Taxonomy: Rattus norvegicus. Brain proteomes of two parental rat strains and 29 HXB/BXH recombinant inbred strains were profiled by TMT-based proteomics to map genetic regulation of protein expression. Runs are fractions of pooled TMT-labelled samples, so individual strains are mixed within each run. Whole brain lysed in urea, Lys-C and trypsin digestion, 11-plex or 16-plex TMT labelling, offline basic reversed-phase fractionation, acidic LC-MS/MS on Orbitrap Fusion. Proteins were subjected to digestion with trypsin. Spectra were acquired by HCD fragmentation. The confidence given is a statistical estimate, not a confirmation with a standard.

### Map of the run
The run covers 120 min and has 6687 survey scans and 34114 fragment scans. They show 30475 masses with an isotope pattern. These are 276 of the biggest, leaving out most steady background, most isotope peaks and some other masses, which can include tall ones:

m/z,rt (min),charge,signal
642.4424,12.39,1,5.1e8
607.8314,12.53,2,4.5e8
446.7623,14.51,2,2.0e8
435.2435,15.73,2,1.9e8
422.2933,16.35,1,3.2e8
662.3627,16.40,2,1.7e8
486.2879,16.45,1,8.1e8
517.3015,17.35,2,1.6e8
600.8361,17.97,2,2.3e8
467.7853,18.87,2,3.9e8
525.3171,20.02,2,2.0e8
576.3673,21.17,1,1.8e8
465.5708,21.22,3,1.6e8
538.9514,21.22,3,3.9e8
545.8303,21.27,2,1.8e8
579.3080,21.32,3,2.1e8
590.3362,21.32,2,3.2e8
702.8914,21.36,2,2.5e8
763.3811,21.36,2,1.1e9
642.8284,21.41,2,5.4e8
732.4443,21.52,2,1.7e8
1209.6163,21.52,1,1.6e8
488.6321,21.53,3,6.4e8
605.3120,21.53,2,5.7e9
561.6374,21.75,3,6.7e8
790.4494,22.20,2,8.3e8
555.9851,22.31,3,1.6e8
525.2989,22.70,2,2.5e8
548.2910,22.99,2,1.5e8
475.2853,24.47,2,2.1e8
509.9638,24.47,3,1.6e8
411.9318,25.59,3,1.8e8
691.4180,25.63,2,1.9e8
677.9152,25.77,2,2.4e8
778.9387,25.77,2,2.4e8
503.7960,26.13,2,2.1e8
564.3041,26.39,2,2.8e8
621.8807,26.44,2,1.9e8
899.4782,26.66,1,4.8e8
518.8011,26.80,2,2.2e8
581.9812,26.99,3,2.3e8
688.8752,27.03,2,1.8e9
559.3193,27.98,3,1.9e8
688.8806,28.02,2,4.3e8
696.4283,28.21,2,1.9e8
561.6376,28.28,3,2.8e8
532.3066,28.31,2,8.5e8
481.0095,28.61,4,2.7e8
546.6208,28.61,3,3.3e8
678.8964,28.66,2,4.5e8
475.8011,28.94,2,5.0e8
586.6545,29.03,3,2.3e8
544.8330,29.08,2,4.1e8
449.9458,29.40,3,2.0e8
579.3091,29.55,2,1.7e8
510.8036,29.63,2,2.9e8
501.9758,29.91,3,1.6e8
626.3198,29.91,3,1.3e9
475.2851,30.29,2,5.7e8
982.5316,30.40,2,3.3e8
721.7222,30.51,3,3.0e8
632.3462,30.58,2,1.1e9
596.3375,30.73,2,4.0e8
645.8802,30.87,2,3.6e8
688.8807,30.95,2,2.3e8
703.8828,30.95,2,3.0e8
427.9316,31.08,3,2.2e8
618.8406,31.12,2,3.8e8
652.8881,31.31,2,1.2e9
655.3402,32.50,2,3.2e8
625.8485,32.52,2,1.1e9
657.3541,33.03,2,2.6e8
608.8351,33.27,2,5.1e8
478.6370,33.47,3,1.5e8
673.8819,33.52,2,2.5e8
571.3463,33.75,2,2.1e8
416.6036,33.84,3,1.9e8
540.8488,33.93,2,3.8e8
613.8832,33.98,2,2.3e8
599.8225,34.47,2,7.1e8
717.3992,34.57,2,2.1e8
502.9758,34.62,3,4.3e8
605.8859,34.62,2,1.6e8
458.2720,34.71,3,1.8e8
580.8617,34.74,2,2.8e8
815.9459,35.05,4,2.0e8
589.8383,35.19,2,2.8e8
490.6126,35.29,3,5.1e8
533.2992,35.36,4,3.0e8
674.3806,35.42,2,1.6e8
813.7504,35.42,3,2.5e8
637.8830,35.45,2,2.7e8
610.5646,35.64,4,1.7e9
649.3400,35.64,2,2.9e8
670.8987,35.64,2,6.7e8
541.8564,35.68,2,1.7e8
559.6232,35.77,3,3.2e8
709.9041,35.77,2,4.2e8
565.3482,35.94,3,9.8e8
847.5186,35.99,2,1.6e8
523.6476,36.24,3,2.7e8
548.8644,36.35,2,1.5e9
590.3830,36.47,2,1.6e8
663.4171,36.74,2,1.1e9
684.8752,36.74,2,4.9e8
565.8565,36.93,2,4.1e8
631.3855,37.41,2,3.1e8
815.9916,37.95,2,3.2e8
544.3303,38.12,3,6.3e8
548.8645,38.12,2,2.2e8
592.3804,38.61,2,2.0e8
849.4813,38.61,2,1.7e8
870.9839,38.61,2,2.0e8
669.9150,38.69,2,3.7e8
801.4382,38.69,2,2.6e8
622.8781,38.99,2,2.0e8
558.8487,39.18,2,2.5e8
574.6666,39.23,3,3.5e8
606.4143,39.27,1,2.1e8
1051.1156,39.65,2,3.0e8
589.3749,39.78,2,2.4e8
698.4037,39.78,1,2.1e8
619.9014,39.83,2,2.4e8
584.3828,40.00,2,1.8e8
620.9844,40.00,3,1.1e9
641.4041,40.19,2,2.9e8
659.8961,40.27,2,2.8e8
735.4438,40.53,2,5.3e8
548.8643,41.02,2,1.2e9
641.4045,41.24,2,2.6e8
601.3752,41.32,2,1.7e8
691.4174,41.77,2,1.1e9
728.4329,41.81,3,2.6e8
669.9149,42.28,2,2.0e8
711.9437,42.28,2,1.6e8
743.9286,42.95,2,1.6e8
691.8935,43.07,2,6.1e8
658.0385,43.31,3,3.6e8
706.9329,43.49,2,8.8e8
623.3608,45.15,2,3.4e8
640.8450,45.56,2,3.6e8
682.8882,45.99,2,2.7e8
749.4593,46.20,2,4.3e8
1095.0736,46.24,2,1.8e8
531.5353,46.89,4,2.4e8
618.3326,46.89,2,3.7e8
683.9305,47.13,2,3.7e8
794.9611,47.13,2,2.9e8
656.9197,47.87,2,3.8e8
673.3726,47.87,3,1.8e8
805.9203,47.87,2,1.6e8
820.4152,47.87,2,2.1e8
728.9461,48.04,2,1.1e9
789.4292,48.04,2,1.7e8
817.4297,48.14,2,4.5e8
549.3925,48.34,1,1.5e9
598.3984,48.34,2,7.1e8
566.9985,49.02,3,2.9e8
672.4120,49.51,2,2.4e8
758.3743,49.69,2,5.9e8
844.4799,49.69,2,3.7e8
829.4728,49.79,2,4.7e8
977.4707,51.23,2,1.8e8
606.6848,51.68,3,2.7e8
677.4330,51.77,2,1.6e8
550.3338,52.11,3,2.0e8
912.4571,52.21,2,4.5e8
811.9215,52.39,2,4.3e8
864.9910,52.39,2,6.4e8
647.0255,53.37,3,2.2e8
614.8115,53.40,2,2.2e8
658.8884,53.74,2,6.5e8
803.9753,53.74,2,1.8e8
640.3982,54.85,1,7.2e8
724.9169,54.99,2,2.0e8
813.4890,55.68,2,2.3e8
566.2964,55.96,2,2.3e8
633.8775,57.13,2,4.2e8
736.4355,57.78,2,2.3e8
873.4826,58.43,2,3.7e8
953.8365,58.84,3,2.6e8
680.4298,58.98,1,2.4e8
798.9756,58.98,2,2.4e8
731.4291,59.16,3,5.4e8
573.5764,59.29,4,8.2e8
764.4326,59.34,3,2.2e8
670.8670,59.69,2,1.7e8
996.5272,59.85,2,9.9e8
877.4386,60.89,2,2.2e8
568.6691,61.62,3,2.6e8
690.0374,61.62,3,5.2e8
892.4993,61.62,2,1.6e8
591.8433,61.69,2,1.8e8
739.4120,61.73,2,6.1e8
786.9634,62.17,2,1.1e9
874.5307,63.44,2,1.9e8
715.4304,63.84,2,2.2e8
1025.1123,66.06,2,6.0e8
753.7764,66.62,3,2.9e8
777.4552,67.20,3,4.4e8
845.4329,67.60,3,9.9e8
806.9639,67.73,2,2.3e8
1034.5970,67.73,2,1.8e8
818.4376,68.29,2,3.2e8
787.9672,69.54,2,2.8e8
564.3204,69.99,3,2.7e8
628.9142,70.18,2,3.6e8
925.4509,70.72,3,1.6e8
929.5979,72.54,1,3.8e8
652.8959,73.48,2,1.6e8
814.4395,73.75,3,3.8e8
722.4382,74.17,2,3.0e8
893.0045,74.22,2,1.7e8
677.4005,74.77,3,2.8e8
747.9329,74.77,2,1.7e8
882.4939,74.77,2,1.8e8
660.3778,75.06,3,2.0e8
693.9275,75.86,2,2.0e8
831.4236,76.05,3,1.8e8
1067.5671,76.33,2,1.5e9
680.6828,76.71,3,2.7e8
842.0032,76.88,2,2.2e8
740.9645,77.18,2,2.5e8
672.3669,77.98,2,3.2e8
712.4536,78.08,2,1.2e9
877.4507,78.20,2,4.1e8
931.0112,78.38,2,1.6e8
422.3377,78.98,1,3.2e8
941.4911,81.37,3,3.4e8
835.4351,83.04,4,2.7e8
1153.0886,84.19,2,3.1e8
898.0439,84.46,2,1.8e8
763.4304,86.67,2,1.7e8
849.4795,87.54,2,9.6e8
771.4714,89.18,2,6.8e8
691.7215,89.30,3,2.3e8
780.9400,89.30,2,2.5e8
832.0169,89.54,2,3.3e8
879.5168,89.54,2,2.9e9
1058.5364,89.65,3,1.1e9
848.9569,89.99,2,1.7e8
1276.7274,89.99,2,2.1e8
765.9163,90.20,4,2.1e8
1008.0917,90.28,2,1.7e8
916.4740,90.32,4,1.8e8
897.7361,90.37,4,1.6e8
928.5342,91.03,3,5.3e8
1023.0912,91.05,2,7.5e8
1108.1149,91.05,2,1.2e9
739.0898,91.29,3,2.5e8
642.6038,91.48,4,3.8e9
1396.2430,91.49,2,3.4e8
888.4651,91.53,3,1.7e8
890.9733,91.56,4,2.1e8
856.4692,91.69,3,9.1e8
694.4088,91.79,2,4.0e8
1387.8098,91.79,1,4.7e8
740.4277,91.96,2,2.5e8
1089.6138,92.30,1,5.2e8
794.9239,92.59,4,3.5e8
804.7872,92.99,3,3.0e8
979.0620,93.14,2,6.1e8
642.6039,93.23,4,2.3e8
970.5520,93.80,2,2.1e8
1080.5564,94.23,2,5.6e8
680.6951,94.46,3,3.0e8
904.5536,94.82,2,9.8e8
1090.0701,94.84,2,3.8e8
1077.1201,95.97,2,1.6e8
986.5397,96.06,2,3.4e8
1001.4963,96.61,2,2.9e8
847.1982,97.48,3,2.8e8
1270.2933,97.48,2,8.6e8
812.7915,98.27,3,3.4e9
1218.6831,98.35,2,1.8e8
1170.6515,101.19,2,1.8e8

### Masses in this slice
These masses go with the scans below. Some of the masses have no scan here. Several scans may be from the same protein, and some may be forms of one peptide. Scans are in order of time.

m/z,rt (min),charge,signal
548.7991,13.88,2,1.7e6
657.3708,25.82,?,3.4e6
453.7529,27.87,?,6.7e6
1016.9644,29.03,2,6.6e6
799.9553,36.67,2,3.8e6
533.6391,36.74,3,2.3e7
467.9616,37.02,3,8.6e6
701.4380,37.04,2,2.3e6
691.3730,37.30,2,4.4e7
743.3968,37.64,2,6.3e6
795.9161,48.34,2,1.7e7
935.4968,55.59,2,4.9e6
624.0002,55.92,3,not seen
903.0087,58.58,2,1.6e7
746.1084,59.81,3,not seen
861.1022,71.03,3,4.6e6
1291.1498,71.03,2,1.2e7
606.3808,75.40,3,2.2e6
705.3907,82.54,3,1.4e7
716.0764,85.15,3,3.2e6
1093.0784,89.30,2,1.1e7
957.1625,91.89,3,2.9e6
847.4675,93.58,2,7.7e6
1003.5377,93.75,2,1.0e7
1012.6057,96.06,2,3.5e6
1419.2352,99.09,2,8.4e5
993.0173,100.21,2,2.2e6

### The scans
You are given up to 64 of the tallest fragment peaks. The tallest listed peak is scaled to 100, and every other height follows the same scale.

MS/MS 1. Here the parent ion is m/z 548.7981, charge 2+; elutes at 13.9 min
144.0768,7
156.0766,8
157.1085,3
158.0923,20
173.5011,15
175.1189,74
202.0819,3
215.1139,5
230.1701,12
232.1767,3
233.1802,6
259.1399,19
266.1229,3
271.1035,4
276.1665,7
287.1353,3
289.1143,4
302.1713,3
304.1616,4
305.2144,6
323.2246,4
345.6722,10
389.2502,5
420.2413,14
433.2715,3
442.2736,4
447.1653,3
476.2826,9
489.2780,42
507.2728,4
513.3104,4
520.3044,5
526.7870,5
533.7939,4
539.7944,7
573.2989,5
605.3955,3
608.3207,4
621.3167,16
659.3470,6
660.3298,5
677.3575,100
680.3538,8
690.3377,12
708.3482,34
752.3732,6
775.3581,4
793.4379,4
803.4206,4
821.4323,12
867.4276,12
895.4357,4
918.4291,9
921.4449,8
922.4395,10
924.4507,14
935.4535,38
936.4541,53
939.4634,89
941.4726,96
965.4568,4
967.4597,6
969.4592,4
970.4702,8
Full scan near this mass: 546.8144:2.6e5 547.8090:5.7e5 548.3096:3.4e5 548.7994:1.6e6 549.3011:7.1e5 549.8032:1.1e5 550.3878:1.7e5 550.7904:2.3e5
Fragment assignments: 157.1085 y1-H2O, 158.0923 y1-NH3, 175.1189 y1, 259.1399 y2-NH3, 271.1035 int. SNS-H2O, 276.1665 y2, 289.1143 int. SNS, 302.1713 int. SLT, 305.2144 intact tag, 389.2502 y3, 420.2413 b1, 476.2826 y4, 507.2728 b2, 539.7944 precursor-H2O 2+, 573.2989 y5-NH3, 621.3167 b3, 659.3470 y6-H2O, 660.3298 y6-NH3, 677.3575 y6, 680.3538 a4, 690.3377 b4-H2O, 708.3482 b4, 793.4379 a5, 803.4206 b5-H2O, 821.4323 b5
Rank 1: (tmtpro)-DSNSLTR
ID confidence: firm, 99%
Other candidates: none found
Protein: Fibrinogen alpha chain (Fga, P06399)

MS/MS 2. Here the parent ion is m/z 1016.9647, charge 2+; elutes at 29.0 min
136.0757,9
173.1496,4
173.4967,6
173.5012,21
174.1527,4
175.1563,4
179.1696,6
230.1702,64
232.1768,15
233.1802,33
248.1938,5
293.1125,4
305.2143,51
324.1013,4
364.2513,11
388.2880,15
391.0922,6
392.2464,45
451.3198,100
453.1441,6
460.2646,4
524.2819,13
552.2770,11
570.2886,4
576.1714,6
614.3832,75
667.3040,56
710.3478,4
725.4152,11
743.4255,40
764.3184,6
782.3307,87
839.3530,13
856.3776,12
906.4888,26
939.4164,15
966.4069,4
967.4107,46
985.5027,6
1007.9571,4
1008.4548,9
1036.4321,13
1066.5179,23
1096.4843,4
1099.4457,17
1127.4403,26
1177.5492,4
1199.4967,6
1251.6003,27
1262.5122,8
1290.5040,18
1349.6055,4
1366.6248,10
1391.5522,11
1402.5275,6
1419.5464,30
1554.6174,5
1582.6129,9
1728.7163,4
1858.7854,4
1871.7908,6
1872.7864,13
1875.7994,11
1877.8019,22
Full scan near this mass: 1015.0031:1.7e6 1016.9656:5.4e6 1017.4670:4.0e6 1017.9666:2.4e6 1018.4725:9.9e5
Fragment assignments: 136.0757 imm. Y, 293.1125 int. YE, 305.2143 intact tag, 324.1013 int. C(cam)Y, 364.2513 a1, 391.0922 int. C(cam)DD, 392.2464 b1, 451.3198 y1, 453.1441 int. C(cam)YE, 524.2819 a2, 552.2770 b2, 614.3832 y2, 667.3040 b3, 725.4152 y3-H2O, 743.4255 y3, 764.3184 b4-H2O, 782.3307 b4, 839.3530 b5, 906.4888 y4, 939.4164 a6, 967.4107 b6, 1007.9571 precursor-H2O 2+, 1008.4548 precursor-NH3 2+, 1066.5179 y5, 1099.4457 a7, 1127.4403 b7, 1177.5492 y6-NH3, 1251.6003 y7, 1262.5122 a8, 1290.5040 b8, 1349.6055 y8-NH3, 1366.6248 y8, 1391.5522 a9, 1402.5275 b9-NH3, 1419.5464 b9, 1554.6174 a10, 1582.6129 b10
Rank 1: (tmtpro)-SC(cam)DDGQC(cam)YEYK(tmtpro)
ID confidence: firm, 99%
Other candidates: none found
Protein: Thrombospondin type-1 domain-containing protein 7A (Thsd7a, F1MA97)

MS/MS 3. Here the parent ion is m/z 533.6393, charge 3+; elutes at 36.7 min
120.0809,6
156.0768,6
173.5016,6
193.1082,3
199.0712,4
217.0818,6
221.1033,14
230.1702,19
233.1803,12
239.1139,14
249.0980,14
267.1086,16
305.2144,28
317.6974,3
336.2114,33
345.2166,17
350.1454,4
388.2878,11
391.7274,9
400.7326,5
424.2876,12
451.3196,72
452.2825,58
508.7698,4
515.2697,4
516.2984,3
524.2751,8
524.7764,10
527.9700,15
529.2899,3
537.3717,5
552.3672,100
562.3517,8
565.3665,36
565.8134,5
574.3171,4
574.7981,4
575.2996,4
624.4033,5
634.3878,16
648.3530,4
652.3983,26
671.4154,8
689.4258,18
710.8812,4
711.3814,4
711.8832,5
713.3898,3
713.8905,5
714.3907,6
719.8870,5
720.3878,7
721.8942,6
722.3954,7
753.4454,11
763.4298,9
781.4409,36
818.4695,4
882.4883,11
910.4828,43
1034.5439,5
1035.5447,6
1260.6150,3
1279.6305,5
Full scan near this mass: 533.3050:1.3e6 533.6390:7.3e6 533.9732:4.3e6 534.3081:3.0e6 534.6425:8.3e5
Fragment assignments: 120.0809 imm. F, 199.0712 int. SE-H2O, 217.0818 int. SE, 221.1033 int. HT-H2O, 239.1139 int. HT, 249.0980 int. EH-H2O, 267.1086 int. EH, 305.2144 intact tag, 336.2114 y3-H2O 2+, 345.2166 y3 2+, 400.7326 y4-H2O 2+, 424.2876 a1, 451.3196 y1, 452.2825 b1, 508.7698 y6-H2O 2+, 515.2697 b6-H2O 2+, 524.2751 b6 2+, 524.7764 b6 2+ iso1, 537.3717 a2, 552.3672 y2, 565.3665 b2, 574.3171 y7 2+, 574.7981 b7 2+, 575.2996 b7 2+ iso1, 624.4033 a3, 634.3878 b3-H2O, 652.3983 b3, 671.4154 y3-H2O, 689.4258 y3, 753.4454 a4, 763.4298 b4-H2O, 781.4409 b4, 818.4695 y4, 882.4883 a5, 910.4828 b5, 1034.5439 y6, 1035.5447 y6 iso1
Rank 1: (tmtpro)-FLSEEHTK(tmtpro)
ID confidence: firm, 99%
Other candidates: none found
Protein: Solute carrier family 7, member 14 (Slc7a14, D3ZSU3)

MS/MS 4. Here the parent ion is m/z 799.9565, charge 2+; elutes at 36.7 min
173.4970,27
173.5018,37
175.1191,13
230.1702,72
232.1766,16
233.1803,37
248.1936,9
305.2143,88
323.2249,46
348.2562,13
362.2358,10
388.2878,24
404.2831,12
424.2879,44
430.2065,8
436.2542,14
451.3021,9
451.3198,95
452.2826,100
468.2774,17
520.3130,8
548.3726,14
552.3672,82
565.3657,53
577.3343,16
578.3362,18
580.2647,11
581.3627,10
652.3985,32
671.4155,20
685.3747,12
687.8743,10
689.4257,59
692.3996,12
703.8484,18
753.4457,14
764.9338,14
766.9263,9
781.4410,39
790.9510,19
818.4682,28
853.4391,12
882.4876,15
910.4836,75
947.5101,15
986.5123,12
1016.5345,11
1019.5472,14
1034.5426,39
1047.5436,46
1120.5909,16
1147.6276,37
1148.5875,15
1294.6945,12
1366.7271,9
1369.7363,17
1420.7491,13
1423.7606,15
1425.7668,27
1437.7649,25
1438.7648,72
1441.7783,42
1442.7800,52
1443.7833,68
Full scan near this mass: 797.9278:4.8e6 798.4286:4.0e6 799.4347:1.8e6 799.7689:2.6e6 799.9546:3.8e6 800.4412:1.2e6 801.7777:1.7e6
Same neutral mass as scan 3, at another charge and at about the same time. The peaks in common include scan 3's b3, b4, b5, y1, y2, y3, y4 and y6.
Fragment assignments: 305.2143 intact tag, 424.2879 a1, 451.3198 y1, 452.2826 b1, 552.3672 y2, 565.3657 b2, 652.3985 b3, 671.4155 y3-H2O, 689.4257 y3, 753.4457 a4, 781.4410 b4, 790.9510 precursor-H2O 2+, 818.4682 y4, 882.4876 a5, 910.4836 b5, 947.5101 y5, 1016.5345 y6-H2O, 1019.5472 a6, 1034.5426 y6, 1047.5436 b6, 1120.5909 a7, 1147.6276 y7, 1148.5875 b7
Rank 1: (tmtpro)-FLSEEHTK(tmtpro)
ID confidence: firm, 99%
Other candidates: none found
Protein: Solute carrier family 7, member 14 (Slc7a14, D3ZSU3)

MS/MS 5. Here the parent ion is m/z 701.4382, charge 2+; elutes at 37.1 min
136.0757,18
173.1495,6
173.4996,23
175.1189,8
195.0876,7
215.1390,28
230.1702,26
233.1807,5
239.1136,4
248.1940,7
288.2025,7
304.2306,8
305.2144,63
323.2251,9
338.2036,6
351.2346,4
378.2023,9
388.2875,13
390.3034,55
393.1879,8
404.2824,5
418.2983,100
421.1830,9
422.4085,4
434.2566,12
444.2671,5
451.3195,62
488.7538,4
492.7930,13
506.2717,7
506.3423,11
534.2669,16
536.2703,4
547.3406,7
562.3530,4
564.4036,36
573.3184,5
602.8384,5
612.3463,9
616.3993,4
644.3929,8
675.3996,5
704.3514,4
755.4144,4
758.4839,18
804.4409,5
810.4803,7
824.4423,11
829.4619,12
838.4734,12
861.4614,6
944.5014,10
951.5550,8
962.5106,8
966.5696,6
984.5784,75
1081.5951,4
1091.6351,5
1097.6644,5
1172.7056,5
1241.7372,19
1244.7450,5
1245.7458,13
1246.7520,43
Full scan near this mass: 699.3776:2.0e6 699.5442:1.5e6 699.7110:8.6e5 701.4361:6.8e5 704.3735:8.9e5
Fragment assignments: 195.0876 int. GH, 305.2144 intact tag, 390.3034 a1, 418.2983 b1, 421.1830 int. PEGH, 444.2671 y5 2+, 451.3195 y1, 492.7930 y6 2+, 534.2669 int. PEGHL, 564.4036 y2, 616.3993 a3, 644.3929 b3, 758.4839 y4, 810.4803 a5, 838.4734 b5, 951.5550 b6, 966.5696 y6-H2O, 984.5784 y6
Rank 1: (tmtpro)-LPEGHLK(tmtpro)
ID confidence: good, 90%
Other candidates: none found
Protein: Heat shock 70 kDa protein 12A (Hspa12a, A0A8I6A691)

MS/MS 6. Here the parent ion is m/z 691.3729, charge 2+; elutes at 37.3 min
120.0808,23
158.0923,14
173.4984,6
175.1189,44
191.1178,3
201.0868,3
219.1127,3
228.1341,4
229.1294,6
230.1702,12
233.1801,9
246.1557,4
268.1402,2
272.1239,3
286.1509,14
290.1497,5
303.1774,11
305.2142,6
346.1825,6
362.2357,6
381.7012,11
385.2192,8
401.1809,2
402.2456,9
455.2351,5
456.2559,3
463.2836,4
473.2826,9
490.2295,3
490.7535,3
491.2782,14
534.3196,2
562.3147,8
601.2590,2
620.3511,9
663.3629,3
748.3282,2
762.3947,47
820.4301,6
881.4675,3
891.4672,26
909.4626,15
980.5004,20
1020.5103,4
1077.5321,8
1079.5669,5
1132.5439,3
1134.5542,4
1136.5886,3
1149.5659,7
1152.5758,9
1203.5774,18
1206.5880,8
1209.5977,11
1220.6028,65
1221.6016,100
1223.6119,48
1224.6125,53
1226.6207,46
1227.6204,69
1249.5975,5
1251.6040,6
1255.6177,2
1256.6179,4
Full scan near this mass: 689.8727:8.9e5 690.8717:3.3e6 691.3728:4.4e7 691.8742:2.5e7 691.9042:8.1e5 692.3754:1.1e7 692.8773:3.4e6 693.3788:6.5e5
Fragment assignments: 120.0808 imm. F, 158.0923 y1-NH3, 175.1189 y1, 228.1341 int. AVG, 229.1294 y2-NH3, 246.1557 y2, 272.1239 int. AEA, 286.1509 y3-NH3, 290.1497 int. AFA, 303.1774 y3, 305.2142 intact tag, 362.2357 b1, 385.2192 y4-NH3, 402.2456 y4, 456.2559 y5-NH3, 463.2836 a2, 473.2826 y5, 491.2782 b2, 534.3196 a3, 562.3147 b3, 620.3511 y6, 762.3947 b5, 820.4301 y8, 881.4675 a6, 891.4672 y9, 909.4626 b6, 980.5004 b7, 1020.5103 y10, 1079.5669 b8, 1136.5886 b9
Rank 1: (tmtpro)-GEAEAFAVGAR
ID confidence: firm, 99%
Other candidates: none found
Protein: Flotillin-1 (Flot1, Q9Z1E1)

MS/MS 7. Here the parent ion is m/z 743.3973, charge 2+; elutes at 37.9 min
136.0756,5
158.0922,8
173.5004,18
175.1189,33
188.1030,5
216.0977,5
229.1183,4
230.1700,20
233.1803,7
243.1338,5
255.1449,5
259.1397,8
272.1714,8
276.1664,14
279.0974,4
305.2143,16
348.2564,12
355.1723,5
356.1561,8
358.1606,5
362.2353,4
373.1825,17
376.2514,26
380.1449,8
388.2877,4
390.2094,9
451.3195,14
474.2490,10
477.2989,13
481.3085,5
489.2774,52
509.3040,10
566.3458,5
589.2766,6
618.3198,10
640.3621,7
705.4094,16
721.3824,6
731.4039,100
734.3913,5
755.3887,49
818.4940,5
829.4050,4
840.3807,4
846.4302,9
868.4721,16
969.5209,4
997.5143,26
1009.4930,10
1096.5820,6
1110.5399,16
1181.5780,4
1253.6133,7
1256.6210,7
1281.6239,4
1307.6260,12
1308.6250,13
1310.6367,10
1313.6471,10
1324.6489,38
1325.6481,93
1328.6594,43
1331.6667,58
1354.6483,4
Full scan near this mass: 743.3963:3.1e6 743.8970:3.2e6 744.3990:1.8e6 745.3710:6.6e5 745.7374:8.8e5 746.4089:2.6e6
Fragment assignments: 136.0756 imm. Y, 158.0922 y1-NH3, 175.1189 y1, 188.1030 int. NT-CO, 216.0977 int. NT, 229.1183 int. DI, 243.1338 int. IE, 259.1397 y2-NH3, 276.1664 y2, 279.0974 int. YD, 305.2143 intact tag, 348.2564 a1, 358.1606 int. DIE, 373.1825 y3-NH3, 376.2514 b1, 380.1449 int. TYD, 390.2094 y3, 477.2989 b2, 489.2774 y4, 618.3198 y5, 640.3621 b3, 731.4039 y6, 734.3913 precursor-H2O 2+, 755.3887 b4, 829.4050 y7-NH3, 846.4302 y7, 868.4721 b5, 969.5209 a6, 997.5143 b6, 1009.4930 y8, 1096.5820 b7, 1110.5399 y9
Rank 1: (tmtpro)-ATYDIEVNTR
ID confidence: firm, 99%
Other candidates: none found
Protein: Flotillin-1 (Flot1, Q9Z1E1)

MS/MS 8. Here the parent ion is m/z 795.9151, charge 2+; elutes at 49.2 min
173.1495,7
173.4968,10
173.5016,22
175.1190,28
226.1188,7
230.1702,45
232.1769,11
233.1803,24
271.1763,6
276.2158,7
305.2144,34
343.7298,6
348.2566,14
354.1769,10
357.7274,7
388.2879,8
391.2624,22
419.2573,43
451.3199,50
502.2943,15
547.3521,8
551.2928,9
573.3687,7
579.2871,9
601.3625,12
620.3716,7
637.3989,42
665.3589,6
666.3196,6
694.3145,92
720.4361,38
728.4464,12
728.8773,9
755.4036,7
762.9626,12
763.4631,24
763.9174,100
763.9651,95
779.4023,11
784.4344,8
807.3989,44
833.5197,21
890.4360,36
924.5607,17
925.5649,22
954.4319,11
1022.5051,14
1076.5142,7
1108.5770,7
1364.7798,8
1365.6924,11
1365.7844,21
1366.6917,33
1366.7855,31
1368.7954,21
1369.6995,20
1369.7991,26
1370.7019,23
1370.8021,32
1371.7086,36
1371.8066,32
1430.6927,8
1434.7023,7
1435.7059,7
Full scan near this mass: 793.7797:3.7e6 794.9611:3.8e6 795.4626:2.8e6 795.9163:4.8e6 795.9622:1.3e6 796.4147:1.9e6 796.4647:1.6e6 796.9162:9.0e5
Fragment assignments: 305.2144 intact tag, 391.2624 a1, 419.2573 b1, 451.3199 y1, 551.2928 a2, 579.2871 b2, 620.3716 y2-NH3, 637.3989 y2, 666.3196 a3, 694.3145 b3, 720.4361 y3-CH4SO, 763.9174 precursor-CH4SO 2+, 779.4023 a4, 784.4344 y3, 807.3989 b4, 833.5197 y4-CH4SO, 890.4360 b5-CH4SO, 954.4319 b5, 1076.5142 b6-CH4SO, 1108.5770 y6-CH4SO
Rank 1: (tmtpro)-NC(cam)DLM(ox)WK(tmtpro)
ID confidence: firm, 99%
Other candidates: none found
Protein: Dihydropteridine reductase (Qdpr, P11348)

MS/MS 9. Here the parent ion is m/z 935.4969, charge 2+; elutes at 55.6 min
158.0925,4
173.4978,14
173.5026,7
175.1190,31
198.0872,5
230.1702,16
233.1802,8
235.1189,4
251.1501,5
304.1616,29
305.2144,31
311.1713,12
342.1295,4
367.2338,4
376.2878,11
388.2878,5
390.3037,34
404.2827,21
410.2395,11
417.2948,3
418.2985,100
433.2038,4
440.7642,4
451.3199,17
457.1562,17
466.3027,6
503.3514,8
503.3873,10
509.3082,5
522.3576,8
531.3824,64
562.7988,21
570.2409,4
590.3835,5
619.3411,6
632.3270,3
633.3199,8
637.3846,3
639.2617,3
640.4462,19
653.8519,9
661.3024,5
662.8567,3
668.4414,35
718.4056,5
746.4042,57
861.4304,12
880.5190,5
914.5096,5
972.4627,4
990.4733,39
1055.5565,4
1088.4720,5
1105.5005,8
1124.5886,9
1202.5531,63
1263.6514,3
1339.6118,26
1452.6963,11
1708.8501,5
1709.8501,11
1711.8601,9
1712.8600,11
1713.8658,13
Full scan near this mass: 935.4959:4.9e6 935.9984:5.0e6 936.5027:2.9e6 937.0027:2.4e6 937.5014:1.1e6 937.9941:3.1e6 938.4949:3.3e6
Fragment assignments: 158.0925 y1-NH3, 175.1190 y1, 235.1189 int. HP, 251.1501 int. IH, 304.1616 y2, 305.2144 intact tag, 342.1295 int. PDE, 390.3037 a1, 418.2985 b1, 433.2038 y3, 457.1562 int. PDED, 503.3873 a2, 531.3824 b2, 562.7988 b7 2+, 570.2409 int. PDEDI, 619.3411 b8 2+, 633.3199 y5, 640.4462 a3, 653.8519 b9-H2O 2+, 661.3024 y11-H2O 2+, 662.8567 b9 2+, 668.4414 b3, 746.4042 y6, 861.4304 y7, 880.5190 b5, 972.4627 y8-H2O, 990.4733 y8, 1088.4720 y9-NH3, 1105.5005 y9, 1124.5886 b7, 1202.5531 y10, 1339.6118 y11, 1452.6963 y12
Rank 1: (tmtpro)-LIHPDEDISLEER
ID confidence: firm, 99%
Other candidates: none found
Protein: RCG33491, isoform CRA_a (Zfp207, A6HHB3)

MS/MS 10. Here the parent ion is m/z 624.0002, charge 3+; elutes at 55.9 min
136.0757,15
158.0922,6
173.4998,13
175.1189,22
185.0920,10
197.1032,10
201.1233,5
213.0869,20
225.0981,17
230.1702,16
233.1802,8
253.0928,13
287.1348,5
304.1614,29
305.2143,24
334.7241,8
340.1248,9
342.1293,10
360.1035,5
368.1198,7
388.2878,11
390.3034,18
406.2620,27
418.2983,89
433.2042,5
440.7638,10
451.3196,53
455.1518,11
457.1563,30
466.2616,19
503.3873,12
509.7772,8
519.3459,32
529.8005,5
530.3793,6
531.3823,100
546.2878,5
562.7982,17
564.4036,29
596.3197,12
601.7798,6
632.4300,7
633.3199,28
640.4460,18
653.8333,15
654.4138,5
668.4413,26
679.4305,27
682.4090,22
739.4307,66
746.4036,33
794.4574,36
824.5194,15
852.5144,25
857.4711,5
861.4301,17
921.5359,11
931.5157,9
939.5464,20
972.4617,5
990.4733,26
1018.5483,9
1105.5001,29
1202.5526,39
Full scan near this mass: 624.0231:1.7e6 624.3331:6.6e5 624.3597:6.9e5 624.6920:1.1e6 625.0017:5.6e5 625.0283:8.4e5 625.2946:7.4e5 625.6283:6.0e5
Same neutral mass as scan 9, in a different charge state and at about the same time. Shared peaks include scan 9's y2, y3, y5, y6, y7, y8, y9 and y10.
Fragment assignments: 158.0922 y1-NH3, 175.1189 y1, 185.0920 int. PD-CO, 201.1233 int. IS, 213.0869 int. PD, 287.1348 y2-NH3, 304.1614 y2, 305.2143 intact tag, 334.7241 b3 2+, 342.1293 int. PDE, 360.1035 int. DED, 390.3034 a1, 418.2983 b1, 433.2042 y3, 440.7638 b5 2+, 457.1563 int. PDED, 503.3873 a2, 531.3823 b2, 546.2878 y4, 562.7982 b7 2+, 601.7798 y10 2+, 633.3199 y5, 640.4460 a3, 668.4413 b3, 746.4036 y6, 861.4301 y7, 972.4617 y8-H2O, 990.4733 y8, 1105.5001 y9, 1202.5526 y10
Rank 1: (tmtpro)-LIHPDEDISLEER
ID confidence: firm, 99%
Other candidates: none found
Protein: RCG33491, isoform CRA_a (Zfp207, A6HHB3)

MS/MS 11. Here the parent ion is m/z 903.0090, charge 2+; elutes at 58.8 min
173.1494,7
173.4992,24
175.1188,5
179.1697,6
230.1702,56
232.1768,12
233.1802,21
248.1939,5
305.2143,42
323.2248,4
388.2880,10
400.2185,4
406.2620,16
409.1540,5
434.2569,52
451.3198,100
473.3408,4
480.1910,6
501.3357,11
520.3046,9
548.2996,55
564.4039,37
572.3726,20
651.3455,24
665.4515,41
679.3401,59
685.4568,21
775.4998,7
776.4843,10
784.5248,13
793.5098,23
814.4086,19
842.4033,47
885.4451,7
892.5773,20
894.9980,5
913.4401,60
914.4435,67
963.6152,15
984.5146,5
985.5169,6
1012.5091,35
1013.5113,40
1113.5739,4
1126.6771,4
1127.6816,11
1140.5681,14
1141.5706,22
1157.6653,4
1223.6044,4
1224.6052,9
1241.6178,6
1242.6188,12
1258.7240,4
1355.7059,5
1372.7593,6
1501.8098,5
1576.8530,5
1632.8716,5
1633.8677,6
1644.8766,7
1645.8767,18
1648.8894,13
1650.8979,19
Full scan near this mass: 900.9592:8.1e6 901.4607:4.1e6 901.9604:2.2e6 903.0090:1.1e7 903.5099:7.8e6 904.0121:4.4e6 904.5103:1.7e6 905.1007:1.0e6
Fragment assignments: 305.2143 intact tag, 400.2185 int. AVQT, 406.2620 a1, 409.1540 int. NMY, 434.2569 b1, 451.3198 y1, 480.1910 int. NMYA, 520.3046 a2, 548.2996 b2, 564.4039 y2, 651.3455 a3, 665.4515 y3, 679.3401 b3, 775.4998 y4-H2O, 776.4843 y4-NH3, 793.5098 y4, 814.4086 a4, 842.4033 b4, 885.4451 a5, 892.5773 y5, 913.4401 b5, 914.4435 b5 iso1, 963.6152 y6, 984.5146 a6, 985.5169 a6 iso1, 1012.5091 b6, 1013.5113 b6 iso1, 1126.6771 y7, 1140.5681 b7, 1223.6044 b8-H2O, 1241.6178 b8
Rank 1: (tmtpro)-ENMYAVQTLK(tmtpro)
ID confidence: firm, 99%
Other candidates: none found
Protein: Epsin-1 (Epn1, O88339)

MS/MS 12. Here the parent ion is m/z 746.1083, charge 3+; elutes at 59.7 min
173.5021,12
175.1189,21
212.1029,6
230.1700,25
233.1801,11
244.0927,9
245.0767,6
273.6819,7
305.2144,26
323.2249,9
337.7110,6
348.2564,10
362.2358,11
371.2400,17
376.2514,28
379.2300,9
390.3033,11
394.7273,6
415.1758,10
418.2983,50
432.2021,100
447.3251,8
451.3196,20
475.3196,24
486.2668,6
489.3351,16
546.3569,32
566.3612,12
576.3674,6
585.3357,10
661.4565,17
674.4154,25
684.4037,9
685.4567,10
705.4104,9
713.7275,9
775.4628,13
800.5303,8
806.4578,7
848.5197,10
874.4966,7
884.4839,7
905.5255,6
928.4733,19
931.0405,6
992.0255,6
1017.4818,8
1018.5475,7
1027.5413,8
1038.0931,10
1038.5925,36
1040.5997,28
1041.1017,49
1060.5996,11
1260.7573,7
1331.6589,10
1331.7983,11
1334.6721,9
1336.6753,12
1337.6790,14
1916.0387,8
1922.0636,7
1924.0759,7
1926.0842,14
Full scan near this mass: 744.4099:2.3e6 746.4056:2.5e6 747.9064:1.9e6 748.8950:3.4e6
Fragment assignments: 305.2144 intact tag, 348.2564 a1, 376.2514 b1, 451.3196 y1, 489.3351 b2, 566.3612 y7 2+, 576.3674 b3, 661.4565 y3, 705.4104 b4, 800.5303 y4-NH3, 806.4578 b5, 874.4966 y13 2+, 905.5255 b6, 931.0405 y14 2+, 1260.7573 y8, 1331.7983 y9
Rank 1: (tmtpro)-ALSETVAEQSVRPLK(tmtpro)
ID confidence: firm, 99%
Other candidates: none found
Protein: RCG37902 (Lrrc8b, A6K5Q4)

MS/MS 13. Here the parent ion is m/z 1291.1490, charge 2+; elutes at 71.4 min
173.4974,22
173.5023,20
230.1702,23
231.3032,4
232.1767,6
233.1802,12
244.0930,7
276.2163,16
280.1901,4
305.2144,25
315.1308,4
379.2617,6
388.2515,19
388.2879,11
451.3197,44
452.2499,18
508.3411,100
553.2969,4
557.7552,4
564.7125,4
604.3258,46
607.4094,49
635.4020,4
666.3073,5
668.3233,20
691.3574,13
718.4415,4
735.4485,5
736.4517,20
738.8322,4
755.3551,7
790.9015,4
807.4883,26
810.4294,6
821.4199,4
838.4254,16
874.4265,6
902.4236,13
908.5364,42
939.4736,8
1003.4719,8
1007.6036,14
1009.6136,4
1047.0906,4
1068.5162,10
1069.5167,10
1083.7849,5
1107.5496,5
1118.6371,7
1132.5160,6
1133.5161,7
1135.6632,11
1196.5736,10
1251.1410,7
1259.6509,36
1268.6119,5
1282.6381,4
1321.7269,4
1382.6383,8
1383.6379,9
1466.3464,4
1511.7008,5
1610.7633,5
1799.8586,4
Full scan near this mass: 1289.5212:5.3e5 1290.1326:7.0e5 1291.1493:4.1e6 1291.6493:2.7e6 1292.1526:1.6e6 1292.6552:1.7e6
Fragment assignments: 244.0930 int. DQ, 305.2144 intact tag, 315.1308 int. QAD, 451.3197 y1, 452.2499 b1, 508.3411 y2, 553.2969 b2, 604.3258 b3-CH4SO, 607.4094 y3, 668.3233 b3, 691.3574 b4-CH4SO, 718.4415 y4-H2O, 736.4517 y4, 755.3551 b4, 807.4883 y5, 838.4254 b5-CH4SO, 874.4265 a5, 902.4236 b5, 908.5364 y6, 939.4736 b6-CH4SO, 1003.4719 b6, 1007.6036 y7, 1068.5162 b7-CH4SO, 1069.5167 b7-CH4SO iso1, 1118.6371 y8-NH3, 1132.5160 b7, 1133.5161 b7 iso1, 1135.6632 y8, 1196.5736 b8-CH4SO, 1282.6381 precursor-NH3 2+, 1321.7269 y10, 1382.6383 b10-CH4SO, 1383.6379 b10-CH4SO iso1
Rank 1: (tmtpro)-M(ox)TDSFTEQADQVTAEVGK(tmtpro)
ID confidence: firm, 99%
Other candidates: none found
Protein: Dihydropteridine reductase (Qdpr, P11348)

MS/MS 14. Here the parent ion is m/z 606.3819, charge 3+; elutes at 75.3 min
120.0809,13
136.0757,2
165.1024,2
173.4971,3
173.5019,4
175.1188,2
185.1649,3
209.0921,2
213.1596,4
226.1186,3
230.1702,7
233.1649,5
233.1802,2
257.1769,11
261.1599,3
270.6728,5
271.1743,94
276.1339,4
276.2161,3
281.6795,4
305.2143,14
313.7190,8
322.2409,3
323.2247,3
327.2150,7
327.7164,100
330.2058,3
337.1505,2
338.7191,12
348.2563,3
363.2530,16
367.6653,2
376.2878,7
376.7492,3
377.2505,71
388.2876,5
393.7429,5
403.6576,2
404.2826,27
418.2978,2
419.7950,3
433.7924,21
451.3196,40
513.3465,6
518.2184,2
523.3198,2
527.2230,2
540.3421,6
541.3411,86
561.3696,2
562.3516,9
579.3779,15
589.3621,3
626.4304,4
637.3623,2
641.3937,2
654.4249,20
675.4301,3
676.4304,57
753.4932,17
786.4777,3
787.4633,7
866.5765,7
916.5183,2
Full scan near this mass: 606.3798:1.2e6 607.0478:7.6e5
Fragment assignments: 120.0809 imm. F, 185.1649 int. IV-CO, 213.1596 int. IV, 226.1186 int. QP, 233.1649 int. LF-CO, 261.1599 int. LF, 271.1743 b2 2+, 276.1339 int. FQ, 281.6795 y2-NH3 2+, 305.2143 intact tag, 327.7164 b3 2+, 330.2058 y3-NH3 2+, 338.7191 y3 2+, 376.2878 a1, 377.2505 b4 2+, 404.2826 b1, 433.7924 b5 2+, 451.3196 y1, 513.3465 a2, 541.3411 b2, 561.3696 y2-H2O, 562.3516 y2-NH3, 579.3779 y2, 626.4304 a3, 654.4249 b3, 676.4304 y3, 753.4932 b4, 786.4777 y4-H2O, 787.4633 y4-NH3, 866.5765 b5
Rank 1: (tmtpro)-VHIVLFQPQK(tmtpro)
ID confidence: firm, 99%
Other candidates: none found
Protein: Metabotropic glutamate receptor 3 (Grm3, P31422)

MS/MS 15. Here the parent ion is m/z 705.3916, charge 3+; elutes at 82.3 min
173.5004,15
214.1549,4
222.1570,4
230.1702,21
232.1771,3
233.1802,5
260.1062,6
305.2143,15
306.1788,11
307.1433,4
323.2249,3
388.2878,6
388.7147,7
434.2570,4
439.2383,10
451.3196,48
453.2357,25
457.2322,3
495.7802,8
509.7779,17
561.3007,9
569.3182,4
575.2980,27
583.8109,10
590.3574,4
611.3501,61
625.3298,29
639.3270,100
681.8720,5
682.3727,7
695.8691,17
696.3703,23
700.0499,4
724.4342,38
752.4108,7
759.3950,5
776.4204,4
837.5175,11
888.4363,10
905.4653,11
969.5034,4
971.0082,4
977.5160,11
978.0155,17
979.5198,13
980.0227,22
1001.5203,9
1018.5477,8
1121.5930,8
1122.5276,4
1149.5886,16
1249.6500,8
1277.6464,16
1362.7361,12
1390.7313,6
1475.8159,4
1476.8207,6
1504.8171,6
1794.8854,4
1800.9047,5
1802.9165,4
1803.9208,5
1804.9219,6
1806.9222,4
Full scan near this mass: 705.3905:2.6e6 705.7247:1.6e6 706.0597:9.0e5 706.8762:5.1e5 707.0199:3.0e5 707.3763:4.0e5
Fragment assignments: 260.1062 int. MQ, 305.2143 intact tag, 306.1788 y2 2+, 388.7147 b4 2+, 434.2570 b1, 451.3196 y1, 453.2357 b5 2+, 509.7779 b6 2+, 575.2980 b7 2+, 590.3574 b2, 611.3501 y2, 639.3270 b8 2+, 695.8691 b9 2+, 696.3703 b9 2+ iso1, 724.4342 y3, 752.4108 b10 2+, 759.3950 b4-NH3, 776.4204 b4, 837.5175 y4, 888.4363 b5-NH3, 905.4653 b5, 1001.5203 b6-NH3, 1018.5477 b6, 1121.5930 a7, 1149.5886 b7, 1249.6500 a8, 1277.6464 b8, 1362.7361 a9, 1390.7313 b9
Rank 1: (tmtpro)-ERGEELMQILC(cam)K(tmtpro)
ID confidence: firm, 99%
Other candidates: none found
Protein: CD34 antigen (Predicted) (Cd34, A0A0G2K983)

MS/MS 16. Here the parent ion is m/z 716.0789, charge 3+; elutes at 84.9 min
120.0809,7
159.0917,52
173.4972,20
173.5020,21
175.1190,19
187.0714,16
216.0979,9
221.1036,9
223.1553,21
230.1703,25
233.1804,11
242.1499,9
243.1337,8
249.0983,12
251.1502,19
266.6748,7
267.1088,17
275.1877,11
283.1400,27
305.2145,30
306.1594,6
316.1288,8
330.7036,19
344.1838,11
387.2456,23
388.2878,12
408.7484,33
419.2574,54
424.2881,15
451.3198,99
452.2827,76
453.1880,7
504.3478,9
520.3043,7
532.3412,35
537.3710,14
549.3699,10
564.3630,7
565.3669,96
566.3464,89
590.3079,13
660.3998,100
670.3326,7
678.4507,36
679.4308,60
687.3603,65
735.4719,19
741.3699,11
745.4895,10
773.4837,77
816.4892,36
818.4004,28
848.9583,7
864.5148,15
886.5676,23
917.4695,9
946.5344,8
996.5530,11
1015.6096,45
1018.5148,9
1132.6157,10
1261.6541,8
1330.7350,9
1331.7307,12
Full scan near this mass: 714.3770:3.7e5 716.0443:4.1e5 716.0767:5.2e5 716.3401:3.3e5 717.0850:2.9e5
Fragment assignments: 159.0917 imm. W, 223.1553 int. HL-CO, 242.1499 int. IQ, 243.1337 int. IE, 249.0983 int. EH-H2O, 251.1502 int. HL, 267.1088 int. EH, 305.2145 intact tag, 316.1288 int. EW, 408.7484 y4 2+, 419.2574 b1, 451.3198 y1, 453.1880 int. WEH, 504.3478 a2, 532.3412 b2, 566.3464 y2, 660.3998 b3, 679.4308 y3, 745.4895 a4, 773.4837 b4, 816.4892 y4, 886.5676 b5, 1015.6096 b6, 1330.7350 b8, 1331.7307 b8 iso1
Rank 1: (tmtpro)-NIQIIEWEHLDK(tmtpro)
ID confidence: firm, 99%
Other candidates: none found
Protein: Solute carrier family 25 member 44 (Slc25a44, A6J675)

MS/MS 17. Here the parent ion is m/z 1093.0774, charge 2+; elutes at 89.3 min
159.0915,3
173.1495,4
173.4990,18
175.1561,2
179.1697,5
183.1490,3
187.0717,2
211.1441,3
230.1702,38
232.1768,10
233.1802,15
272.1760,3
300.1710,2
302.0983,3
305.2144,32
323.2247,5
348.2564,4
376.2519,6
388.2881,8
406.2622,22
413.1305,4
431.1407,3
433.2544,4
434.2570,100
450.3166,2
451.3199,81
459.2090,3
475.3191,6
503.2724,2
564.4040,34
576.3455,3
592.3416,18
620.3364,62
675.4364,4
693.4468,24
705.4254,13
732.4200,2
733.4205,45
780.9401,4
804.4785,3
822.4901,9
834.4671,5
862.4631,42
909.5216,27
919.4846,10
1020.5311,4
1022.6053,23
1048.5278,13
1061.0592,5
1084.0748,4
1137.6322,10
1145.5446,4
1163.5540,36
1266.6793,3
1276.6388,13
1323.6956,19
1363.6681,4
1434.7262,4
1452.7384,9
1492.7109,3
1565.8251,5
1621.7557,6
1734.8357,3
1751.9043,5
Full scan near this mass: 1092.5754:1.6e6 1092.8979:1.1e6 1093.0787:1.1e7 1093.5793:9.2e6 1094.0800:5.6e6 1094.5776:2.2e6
Fragment assignments: 159.0915 imm. W, 187.0717 int. EG, 272.1760 int. WL-CO, 300.1710 int. WL, 302.0983 int. GED, 305.2144 intact tag, 406.2622 a1, 431.1407 int. EGED, 434.2570 b1, 451.3199 y1, 459.2090 int. LSEE, 564.4040 y2, 592.3416 a2, 620.3364 b2, 675.4364 y3-H2O, 693.4468 y3, 705.4254 a3, 733.4205 b3, 804.4785 y4-H2O, 822.4901 y4, 834.4671 a4, 862.4631 b4, 909.5216 y5, 919.4846 b5, 1020.5311 a6, 1022.6053 y6, 1048.5278 b6, 1084.0748 precursor-H2O 2+, 1137.6322 y7, 1145.5446 b7-H2O, 1163.5540 b7, 1266.6793 y8, 1276.6388 b8, 1323.6956 y9, 1363.6681 b9, 1434.7262 y10-H2O, 1452.7384 y10, 1492.7109 b10, 1565.8251 y11, 1621.7557 b11, 1734.8357 b12, 1751.9043 y12
Rank 1: (tmtpro)-EWLEGEDLSEELK(tmtpro)
ID confidence: firm, 99%
Other candidates: none found
Protein: Cytoskeleton-associated protein 5 (Ckap5, A0A8I6ALB1)

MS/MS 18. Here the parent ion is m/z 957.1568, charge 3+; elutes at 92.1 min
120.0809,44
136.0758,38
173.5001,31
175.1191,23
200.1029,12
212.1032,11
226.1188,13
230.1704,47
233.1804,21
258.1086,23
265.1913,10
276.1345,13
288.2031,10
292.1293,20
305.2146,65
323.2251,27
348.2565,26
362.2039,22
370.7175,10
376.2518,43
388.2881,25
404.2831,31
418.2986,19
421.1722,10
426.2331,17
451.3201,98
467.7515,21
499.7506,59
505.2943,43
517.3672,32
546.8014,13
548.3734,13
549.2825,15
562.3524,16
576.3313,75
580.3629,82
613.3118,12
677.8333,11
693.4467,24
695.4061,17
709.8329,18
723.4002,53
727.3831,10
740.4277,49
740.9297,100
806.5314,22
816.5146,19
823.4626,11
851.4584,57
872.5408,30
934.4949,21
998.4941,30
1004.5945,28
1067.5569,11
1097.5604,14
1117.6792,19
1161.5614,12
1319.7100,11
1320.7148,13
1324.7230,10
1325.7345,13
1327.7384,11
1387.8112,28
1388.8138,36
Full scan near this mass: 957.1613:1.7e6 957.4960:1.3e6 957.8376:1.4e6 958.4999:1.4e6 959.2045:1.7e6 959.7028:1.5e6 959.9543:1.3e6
Fragment assignments: 120.0809 imm. F, 136.0758 imm. Y, 305.2146 intact tag, 348.2565 a1, 376.2518 b1, 421.1722 int. YQE, 451.3201 y1, 505.2943 b2, 562.3524 y2-H2O, 576.3313 b3, 580.3629 y2, 693.4467 y3, 695.4061 a4, 723.4002 b4, 806.5314 y4, 823.4626 a5, 851.4584 b5, 934.4949 b6-CH4SO, 998.4941 b6, 1004.5945 y6-CH4SO, 1097.5604 b7-CH4SO, 1117.6792 y7-CH4SO, 1161.5614 b7, 1387.8112 y10-CH4SO, 1388.8138 y10-CH4SO iso1
Rank 1: (tmtpro)-AEAFQM(ox)YQEAAQLDM(ox)LLEK(tmtpro)
ID confidence: firm, 99%
Other candidates: none found
Protein: Flotillin-1 (Flot1, Q9Z1E1)

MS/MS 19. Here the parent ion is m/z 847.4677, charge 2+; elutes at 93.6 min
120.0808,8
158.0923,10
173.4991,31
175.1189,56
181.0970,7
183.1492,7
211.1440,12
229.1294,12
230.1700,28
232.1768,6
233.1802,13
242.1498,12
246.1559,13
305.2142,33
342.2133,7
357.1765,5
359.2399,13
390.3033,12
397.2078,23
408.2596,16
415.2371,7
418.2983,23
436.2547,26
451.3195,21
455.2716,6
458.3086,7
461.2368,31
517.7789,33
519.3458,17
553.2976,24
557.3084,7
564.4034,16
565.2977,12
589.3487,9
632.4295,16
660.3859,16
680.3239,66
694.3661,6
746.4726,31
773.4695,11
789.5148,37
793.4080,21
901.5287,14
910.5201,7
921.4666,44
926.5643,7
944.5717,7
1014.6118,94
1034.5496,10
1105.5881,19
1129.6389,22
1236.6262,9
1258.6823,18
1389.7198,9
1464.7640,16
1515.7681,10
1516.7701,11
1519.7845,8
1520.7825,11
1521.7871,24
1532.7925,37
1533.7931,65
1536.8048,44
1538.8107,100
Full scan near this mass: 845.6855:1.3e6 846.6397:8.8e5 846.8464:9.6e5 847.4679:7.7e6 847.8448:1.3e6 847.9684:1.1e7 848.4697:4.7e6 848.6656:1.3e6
Fragment assignments: 158.0923 y1-NH3, 175.1189 y1, 229.1294 y2-NH3, 246.1559 y2, 305.2142 intact tag, 342.2133 y3-NH3, 357.1765 int. DIQ, 359.2399 y3, 408.2596 a1, 415.2371 int. LAMV, 436.2547 b1, 458.3086 y4, 565.2977 b2, 589.3487 y5, 660.3859 y6, 680.3239 b3, 773.4695 y7, 793.4080 b4, 901.5287 y8, 921.4666 b5, 1014.6118 y9, 1034.5496 b6, 1105.5881 b7, 1129.6389 y10, 1236.6262 b8, 1258.6823 y11
Rank 1: (tmtpro)-MEDIQLAMVIAR
ID confidence: firm, 99%
Other candidates: none found
Protein: Dmx-like 2 (Dmxl2, F1M3W5)

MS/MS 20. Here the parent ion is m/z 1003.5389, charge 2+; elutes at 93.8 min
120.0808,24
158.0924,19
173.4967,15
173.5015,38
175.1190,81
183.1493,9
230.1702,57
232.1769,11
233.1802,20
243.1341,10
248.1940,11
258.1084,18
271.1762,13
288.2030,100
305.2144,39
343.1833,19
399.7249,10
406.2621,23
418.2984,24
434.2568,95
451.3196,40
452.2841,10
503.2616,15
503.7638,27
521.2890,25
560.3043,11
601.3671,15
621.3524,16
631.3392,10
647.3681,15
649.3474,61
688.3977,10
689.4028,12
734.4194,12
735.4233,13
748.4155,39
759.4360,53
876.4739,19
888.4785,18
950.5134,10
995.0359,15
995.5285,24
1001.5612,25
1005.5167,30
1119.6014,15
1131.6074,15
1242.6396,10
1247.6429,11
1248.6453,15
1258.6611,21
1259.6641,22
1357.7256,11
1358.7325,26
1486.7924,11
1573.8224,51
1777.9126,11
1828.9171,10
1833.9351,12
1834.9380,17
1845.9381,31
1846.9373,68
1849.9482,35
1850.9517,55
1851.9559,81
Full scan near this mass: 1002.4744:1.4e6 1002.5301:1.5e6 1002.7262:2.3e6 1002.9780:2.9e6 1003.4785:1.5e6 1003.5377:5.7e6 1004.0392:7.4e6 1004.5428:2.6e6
Fragment assignments: 158.0924 y1-NH3, 175.1190 y1, 243.1341 int. EL, 258.1084 int. QE, 271.1762 y2-NH3, 288.2030 y2, 305.2144 intact tag, 406.2621 a1, 434.2568 b1, 521.2890 b2, 601.3671 y5, 621.3524 a3, 631.3392 b3-H2O, 649.3474 b3, 688.3977 y6, 748.4155 b4, 759.4360 y7, 876.4739 b5, 888.4785 y8, 1001.5612 y9, 1005.5167 b6, 1247.6429 b8, 1248.6453 b8 iso1, 1258.6611 y11, 1259.6641 y11 iso1, 1357.7256 y12
Rank 1: (tmtpro)-ESQVQELEASLAELR
ID confidence: firm, 99%
Other candidates: none found
Protein: RCG45495, isoform CRA_a (Golga2, A6JU51)

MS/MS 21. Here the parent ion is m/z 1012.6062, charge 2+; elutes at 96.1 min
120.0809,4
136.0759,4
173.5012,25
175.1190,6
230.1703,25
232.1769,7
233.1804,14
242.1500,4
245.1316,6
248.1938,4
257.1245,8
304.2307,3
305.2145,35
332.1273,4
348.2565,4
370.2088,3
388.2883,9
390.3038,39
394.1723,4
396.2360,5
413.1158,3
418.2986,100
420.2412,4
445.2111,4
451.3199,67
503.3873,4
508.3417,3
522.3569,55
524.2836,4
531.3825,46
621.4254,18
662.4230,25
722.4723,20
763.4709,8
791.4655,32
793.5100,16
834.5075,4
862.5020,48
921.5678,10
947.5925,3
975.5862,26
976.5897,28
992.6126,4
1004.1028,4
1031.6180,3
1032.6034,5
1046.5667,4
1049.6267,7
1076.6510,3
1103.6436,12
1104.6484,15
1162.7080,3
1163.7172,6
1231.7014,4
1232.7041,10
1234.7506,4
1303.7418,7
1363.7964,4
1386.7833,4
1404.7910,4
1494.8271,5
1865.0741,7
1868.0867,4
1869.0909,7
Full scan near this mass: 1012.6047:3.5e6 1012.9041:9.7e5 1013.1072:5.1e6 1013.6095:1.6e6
Fragment assignments: 242.1500 int. IQ, 245.1316 int. IM, 257.1245 int. QQ, 305.2145 intact tag, 332.1273 int. MEA, 370.2088 int. IQQ, 390.3038 a1, 418.2986 b1, 445.2111 int. IMEA, 451.3199 y1, 503.3873 a2, 522.3569 y2, 531.3825 b2, 621.4254 y3, 662.4230 b3, 722.4723 y4, 763.4709 a4, 791.4655 b4, 793.5100 y5, 834.5075 a5, 862.5020 b5, 921.5678 y6, 947.5925 a6, 975.5862 b6, 976.5897 b6 iso1, 1004.1028 precursor-NH3 2+, 1031.6180 y7-H2O, 1032.6034 y7-NH3, 1049.6267 y7, 1103.6436 b7, 1104.6484 b7 iso1, 1162.7080 y8, 1231.7014 b8
Rank 1: (tmtpro)-IIMEAIQQATVAK(tmtpro)
ID confidence: firm, 99%
Other candidates: none found
Protein: Polyribonucleotide nucleotidyltransferase 1, mitochondrial (Pnpt1, G3V6G7)

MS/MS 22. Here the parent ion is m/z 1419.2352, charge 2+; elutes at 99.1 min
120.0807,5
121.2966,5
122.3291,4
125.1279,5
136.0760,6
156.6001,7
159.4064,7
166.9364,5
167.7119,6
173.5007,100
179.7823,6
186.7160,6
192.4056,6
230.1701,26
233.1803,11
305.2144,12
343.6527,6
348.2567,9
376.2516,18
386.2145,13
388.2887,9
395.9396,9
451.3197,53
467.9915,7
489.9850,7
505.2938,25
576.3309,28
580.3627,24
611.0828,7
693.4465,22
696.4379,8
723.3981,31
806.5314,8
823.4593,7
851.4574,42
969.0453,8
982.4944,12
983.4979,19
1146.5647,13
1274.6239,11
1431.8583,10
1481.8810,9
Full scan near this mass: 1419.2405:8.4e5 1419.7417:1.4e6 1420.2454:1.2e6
Against scan 18, the neutral mass is about 31.99 Da lighter. The peaks in common include scan 18's b2, b3, b4, b5, y1, y2, y3 and y4.
Fragment assignments: 120.0807 imm. F, 136.0760 imm. Y, 305.2144 intact tag, 348.2567 a1, 376.2516 b1, 451.3197 y1, 505.2938 b2, 576.3309 b3, 580.3627 y2, 693.4465 y3, 723.3981 b4, 806.5314 y4, 823.4593 a5, 851.4574 b5, 982.4944 b6
Rank 1: (tmtpro)-AEAFQMYQEAAQLDMLLEK(tmtpro)
ID confidence: firm, 99%
Other candidates: none found
Protein: Flotillin-1 (Flot1, Q9Z1E1)

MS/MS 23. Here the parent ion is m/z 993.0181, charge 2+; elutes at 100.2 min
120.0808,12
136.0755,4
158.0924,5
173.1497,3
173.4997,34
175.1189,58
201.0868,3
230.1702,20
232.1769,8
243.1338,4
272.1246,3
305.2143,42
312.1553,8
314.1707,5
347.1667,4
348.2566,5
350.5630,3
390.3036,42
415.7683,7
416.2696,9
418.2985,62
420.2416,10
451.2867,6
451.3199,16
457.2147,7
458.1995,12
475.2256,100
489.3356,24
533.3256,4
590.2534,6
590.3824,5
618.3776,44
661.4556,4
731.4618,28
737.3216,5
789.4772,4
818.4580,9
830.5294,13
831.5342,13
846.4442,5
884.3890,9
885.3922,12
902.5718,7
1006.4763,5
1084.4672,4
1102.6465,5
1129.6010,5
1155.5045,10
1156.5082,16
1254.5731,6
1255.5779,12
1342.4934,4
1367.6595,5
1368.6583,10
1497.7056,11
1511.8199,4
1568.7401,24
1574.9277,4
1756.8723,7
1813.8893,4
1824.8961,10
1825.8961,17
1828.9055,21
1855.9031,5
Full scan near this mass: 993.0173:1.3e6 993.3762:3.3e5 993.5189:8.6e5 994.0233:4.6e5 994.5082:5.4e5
Fragment assignments: 120.0808 imm. F, 158.0924 y1-NH3, 175.1189 y1, 201.0868 int. AE, 243.1338 int. EL, 272.1246 int. AAE, 305.2143 intact tag, 314.1707 int. AEL, 347.1667 y3, 390.3036 a1, 418.2985 b1, 457.2147 y4-H2O, 458.1995 y4-NH3, 475.2256 y4, 489.3356 b2, 590.2534 y5, 590.3824 a3, 618.3776 b3, 731.4618 b4, 737.3216 y6, 830.5294 b5, 831.5342 b5 iso1, 884.3890 y7, 1084.4672 y9, 1155.5045 y10, 1254.5731 y11, 1367.6595 y12
Rank 1: (tmtpro)-IAELVAAEFFDQGDR
ID confidence: firm, 99%
Other candidates: none found
Protein: cGMP-specific 3',5'-cyclic phosphodiesterase (Pde5a, O54735)

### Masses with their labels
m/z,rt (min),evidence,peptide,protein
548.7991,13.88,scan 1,(tmtpro)-DSNSLTR,Fga
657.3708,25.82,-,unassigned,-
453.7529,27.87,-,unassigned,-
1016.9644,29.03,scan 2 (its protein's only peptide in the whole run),(tmtpro)-SC(cam)DDGQC(cam)YEYK(tmtpro),Thsd7a (rests on one peptide)
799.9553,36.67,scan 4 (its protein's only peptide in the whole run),(tmtpro)-FLSEEHTK(tmtpro),Slc7a14 (rests on one peptide)
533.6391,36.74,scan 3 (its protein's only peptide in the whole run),(tmtpro)-FLSEEHTK(tmtpro),Slc7a14 (rests on one peptide)
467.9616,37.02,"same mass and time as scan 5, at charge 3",(tmtpro)-LPEGHLK(tmtpro),Hspa12a
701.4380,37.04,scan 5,(tmtpro)-LPEGHLK(tmtpro),Hspa12a
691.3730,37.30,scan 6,(tmtpro)-GEAEAFAVGAR,Flot1
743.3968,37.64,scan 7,(tmtpro)-ATYDIEVNTR,Flot1
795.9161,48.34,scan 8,(tmtpro)-NC(cam)DLM(ox)WK(tmtpro),Qdpr
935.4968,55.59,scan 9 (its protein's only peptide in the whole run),(tmtpro)-LIHPDEDISLEER,Zfp207 (rests on one peptide)
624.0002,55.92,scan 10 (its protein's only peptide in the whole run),(tmtpro)-LIHPDEDISLEER,Zfp207 (rests on one peptide)
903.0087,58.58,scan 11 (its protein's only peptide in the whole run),(tmtpro)-ENMYAVQTLK(tmtpro),Epn1 (rests on one peptide)
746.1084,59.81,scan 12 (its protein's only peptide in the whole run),(tmtpro)-ALSETVAEQSVRPLK(tmtpro),Lrrc8b (rests on one peptide)
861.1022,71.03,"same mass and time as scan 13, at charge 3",(tmtpro)-M(ox)TDSFTEQADQVTAEVGK(tmtpro),Qdpr
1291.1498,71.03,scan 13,(tmtpro)-M(ox)TDSFTEQADQVTAEVGK(tmtpro),Qdpr
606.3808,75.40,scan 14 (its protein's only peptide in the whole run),(tmtpro)-VHIVLFQPQK(tmtpro),Grm3 (rests on one peptide)
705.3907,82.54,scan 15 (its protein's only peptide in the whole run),(tmtpro)-ERGEELMQILC(cam)K(tmtpro),Cd34 (rests on one peptide)
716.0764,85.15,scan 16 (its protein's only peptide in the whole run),(tmtpro)-NIQIIEWEHLDK(tmtpro),Slc25a44 (rests on one peptide)
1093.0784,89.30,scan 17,(tmtpro)-EWLEGEDLSEELK(tmtpro),Ckap5
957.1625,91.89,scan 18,(tmtpro)-AEAFQM(ox)YQEAAQLDM(ox)LLEK(tmtpro),Flot1
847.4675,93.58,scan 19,(tmtpro)-MEDIQLAMVIAR,Dmxl2
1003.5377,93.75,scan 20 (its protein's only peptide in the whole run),(tmtpro)-ESQVQELEASLAELR,Golga2 (rests on one peptide)
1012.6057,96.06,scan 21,(tmtpro)-IIMEAIQQATVAK(tmtpro),Pnpt1
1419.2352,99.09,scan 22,(tmtpro)-AEAFQMYQEAAQLDMLLEK(tmtpro),Flot1
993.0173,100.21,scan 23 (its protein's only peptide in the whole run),(tmtpro)-IAELVAAEFFDQGDR,Pde5a (rests on one peptide)

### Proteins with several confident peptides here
- Scans 6, 7, 18 and 22: 3 peptides of Flotillin-1 (Flot1, Q9Z1E1). These scans cover residues 221-230, 320-330 and 342-360 of its 428 residues.
- Scans 8 and 13: 2 peptides of Dihydropteridine reductase (Qdpr, P11348). These scans cover residues 53-70 and 100-106 of its 241 residues.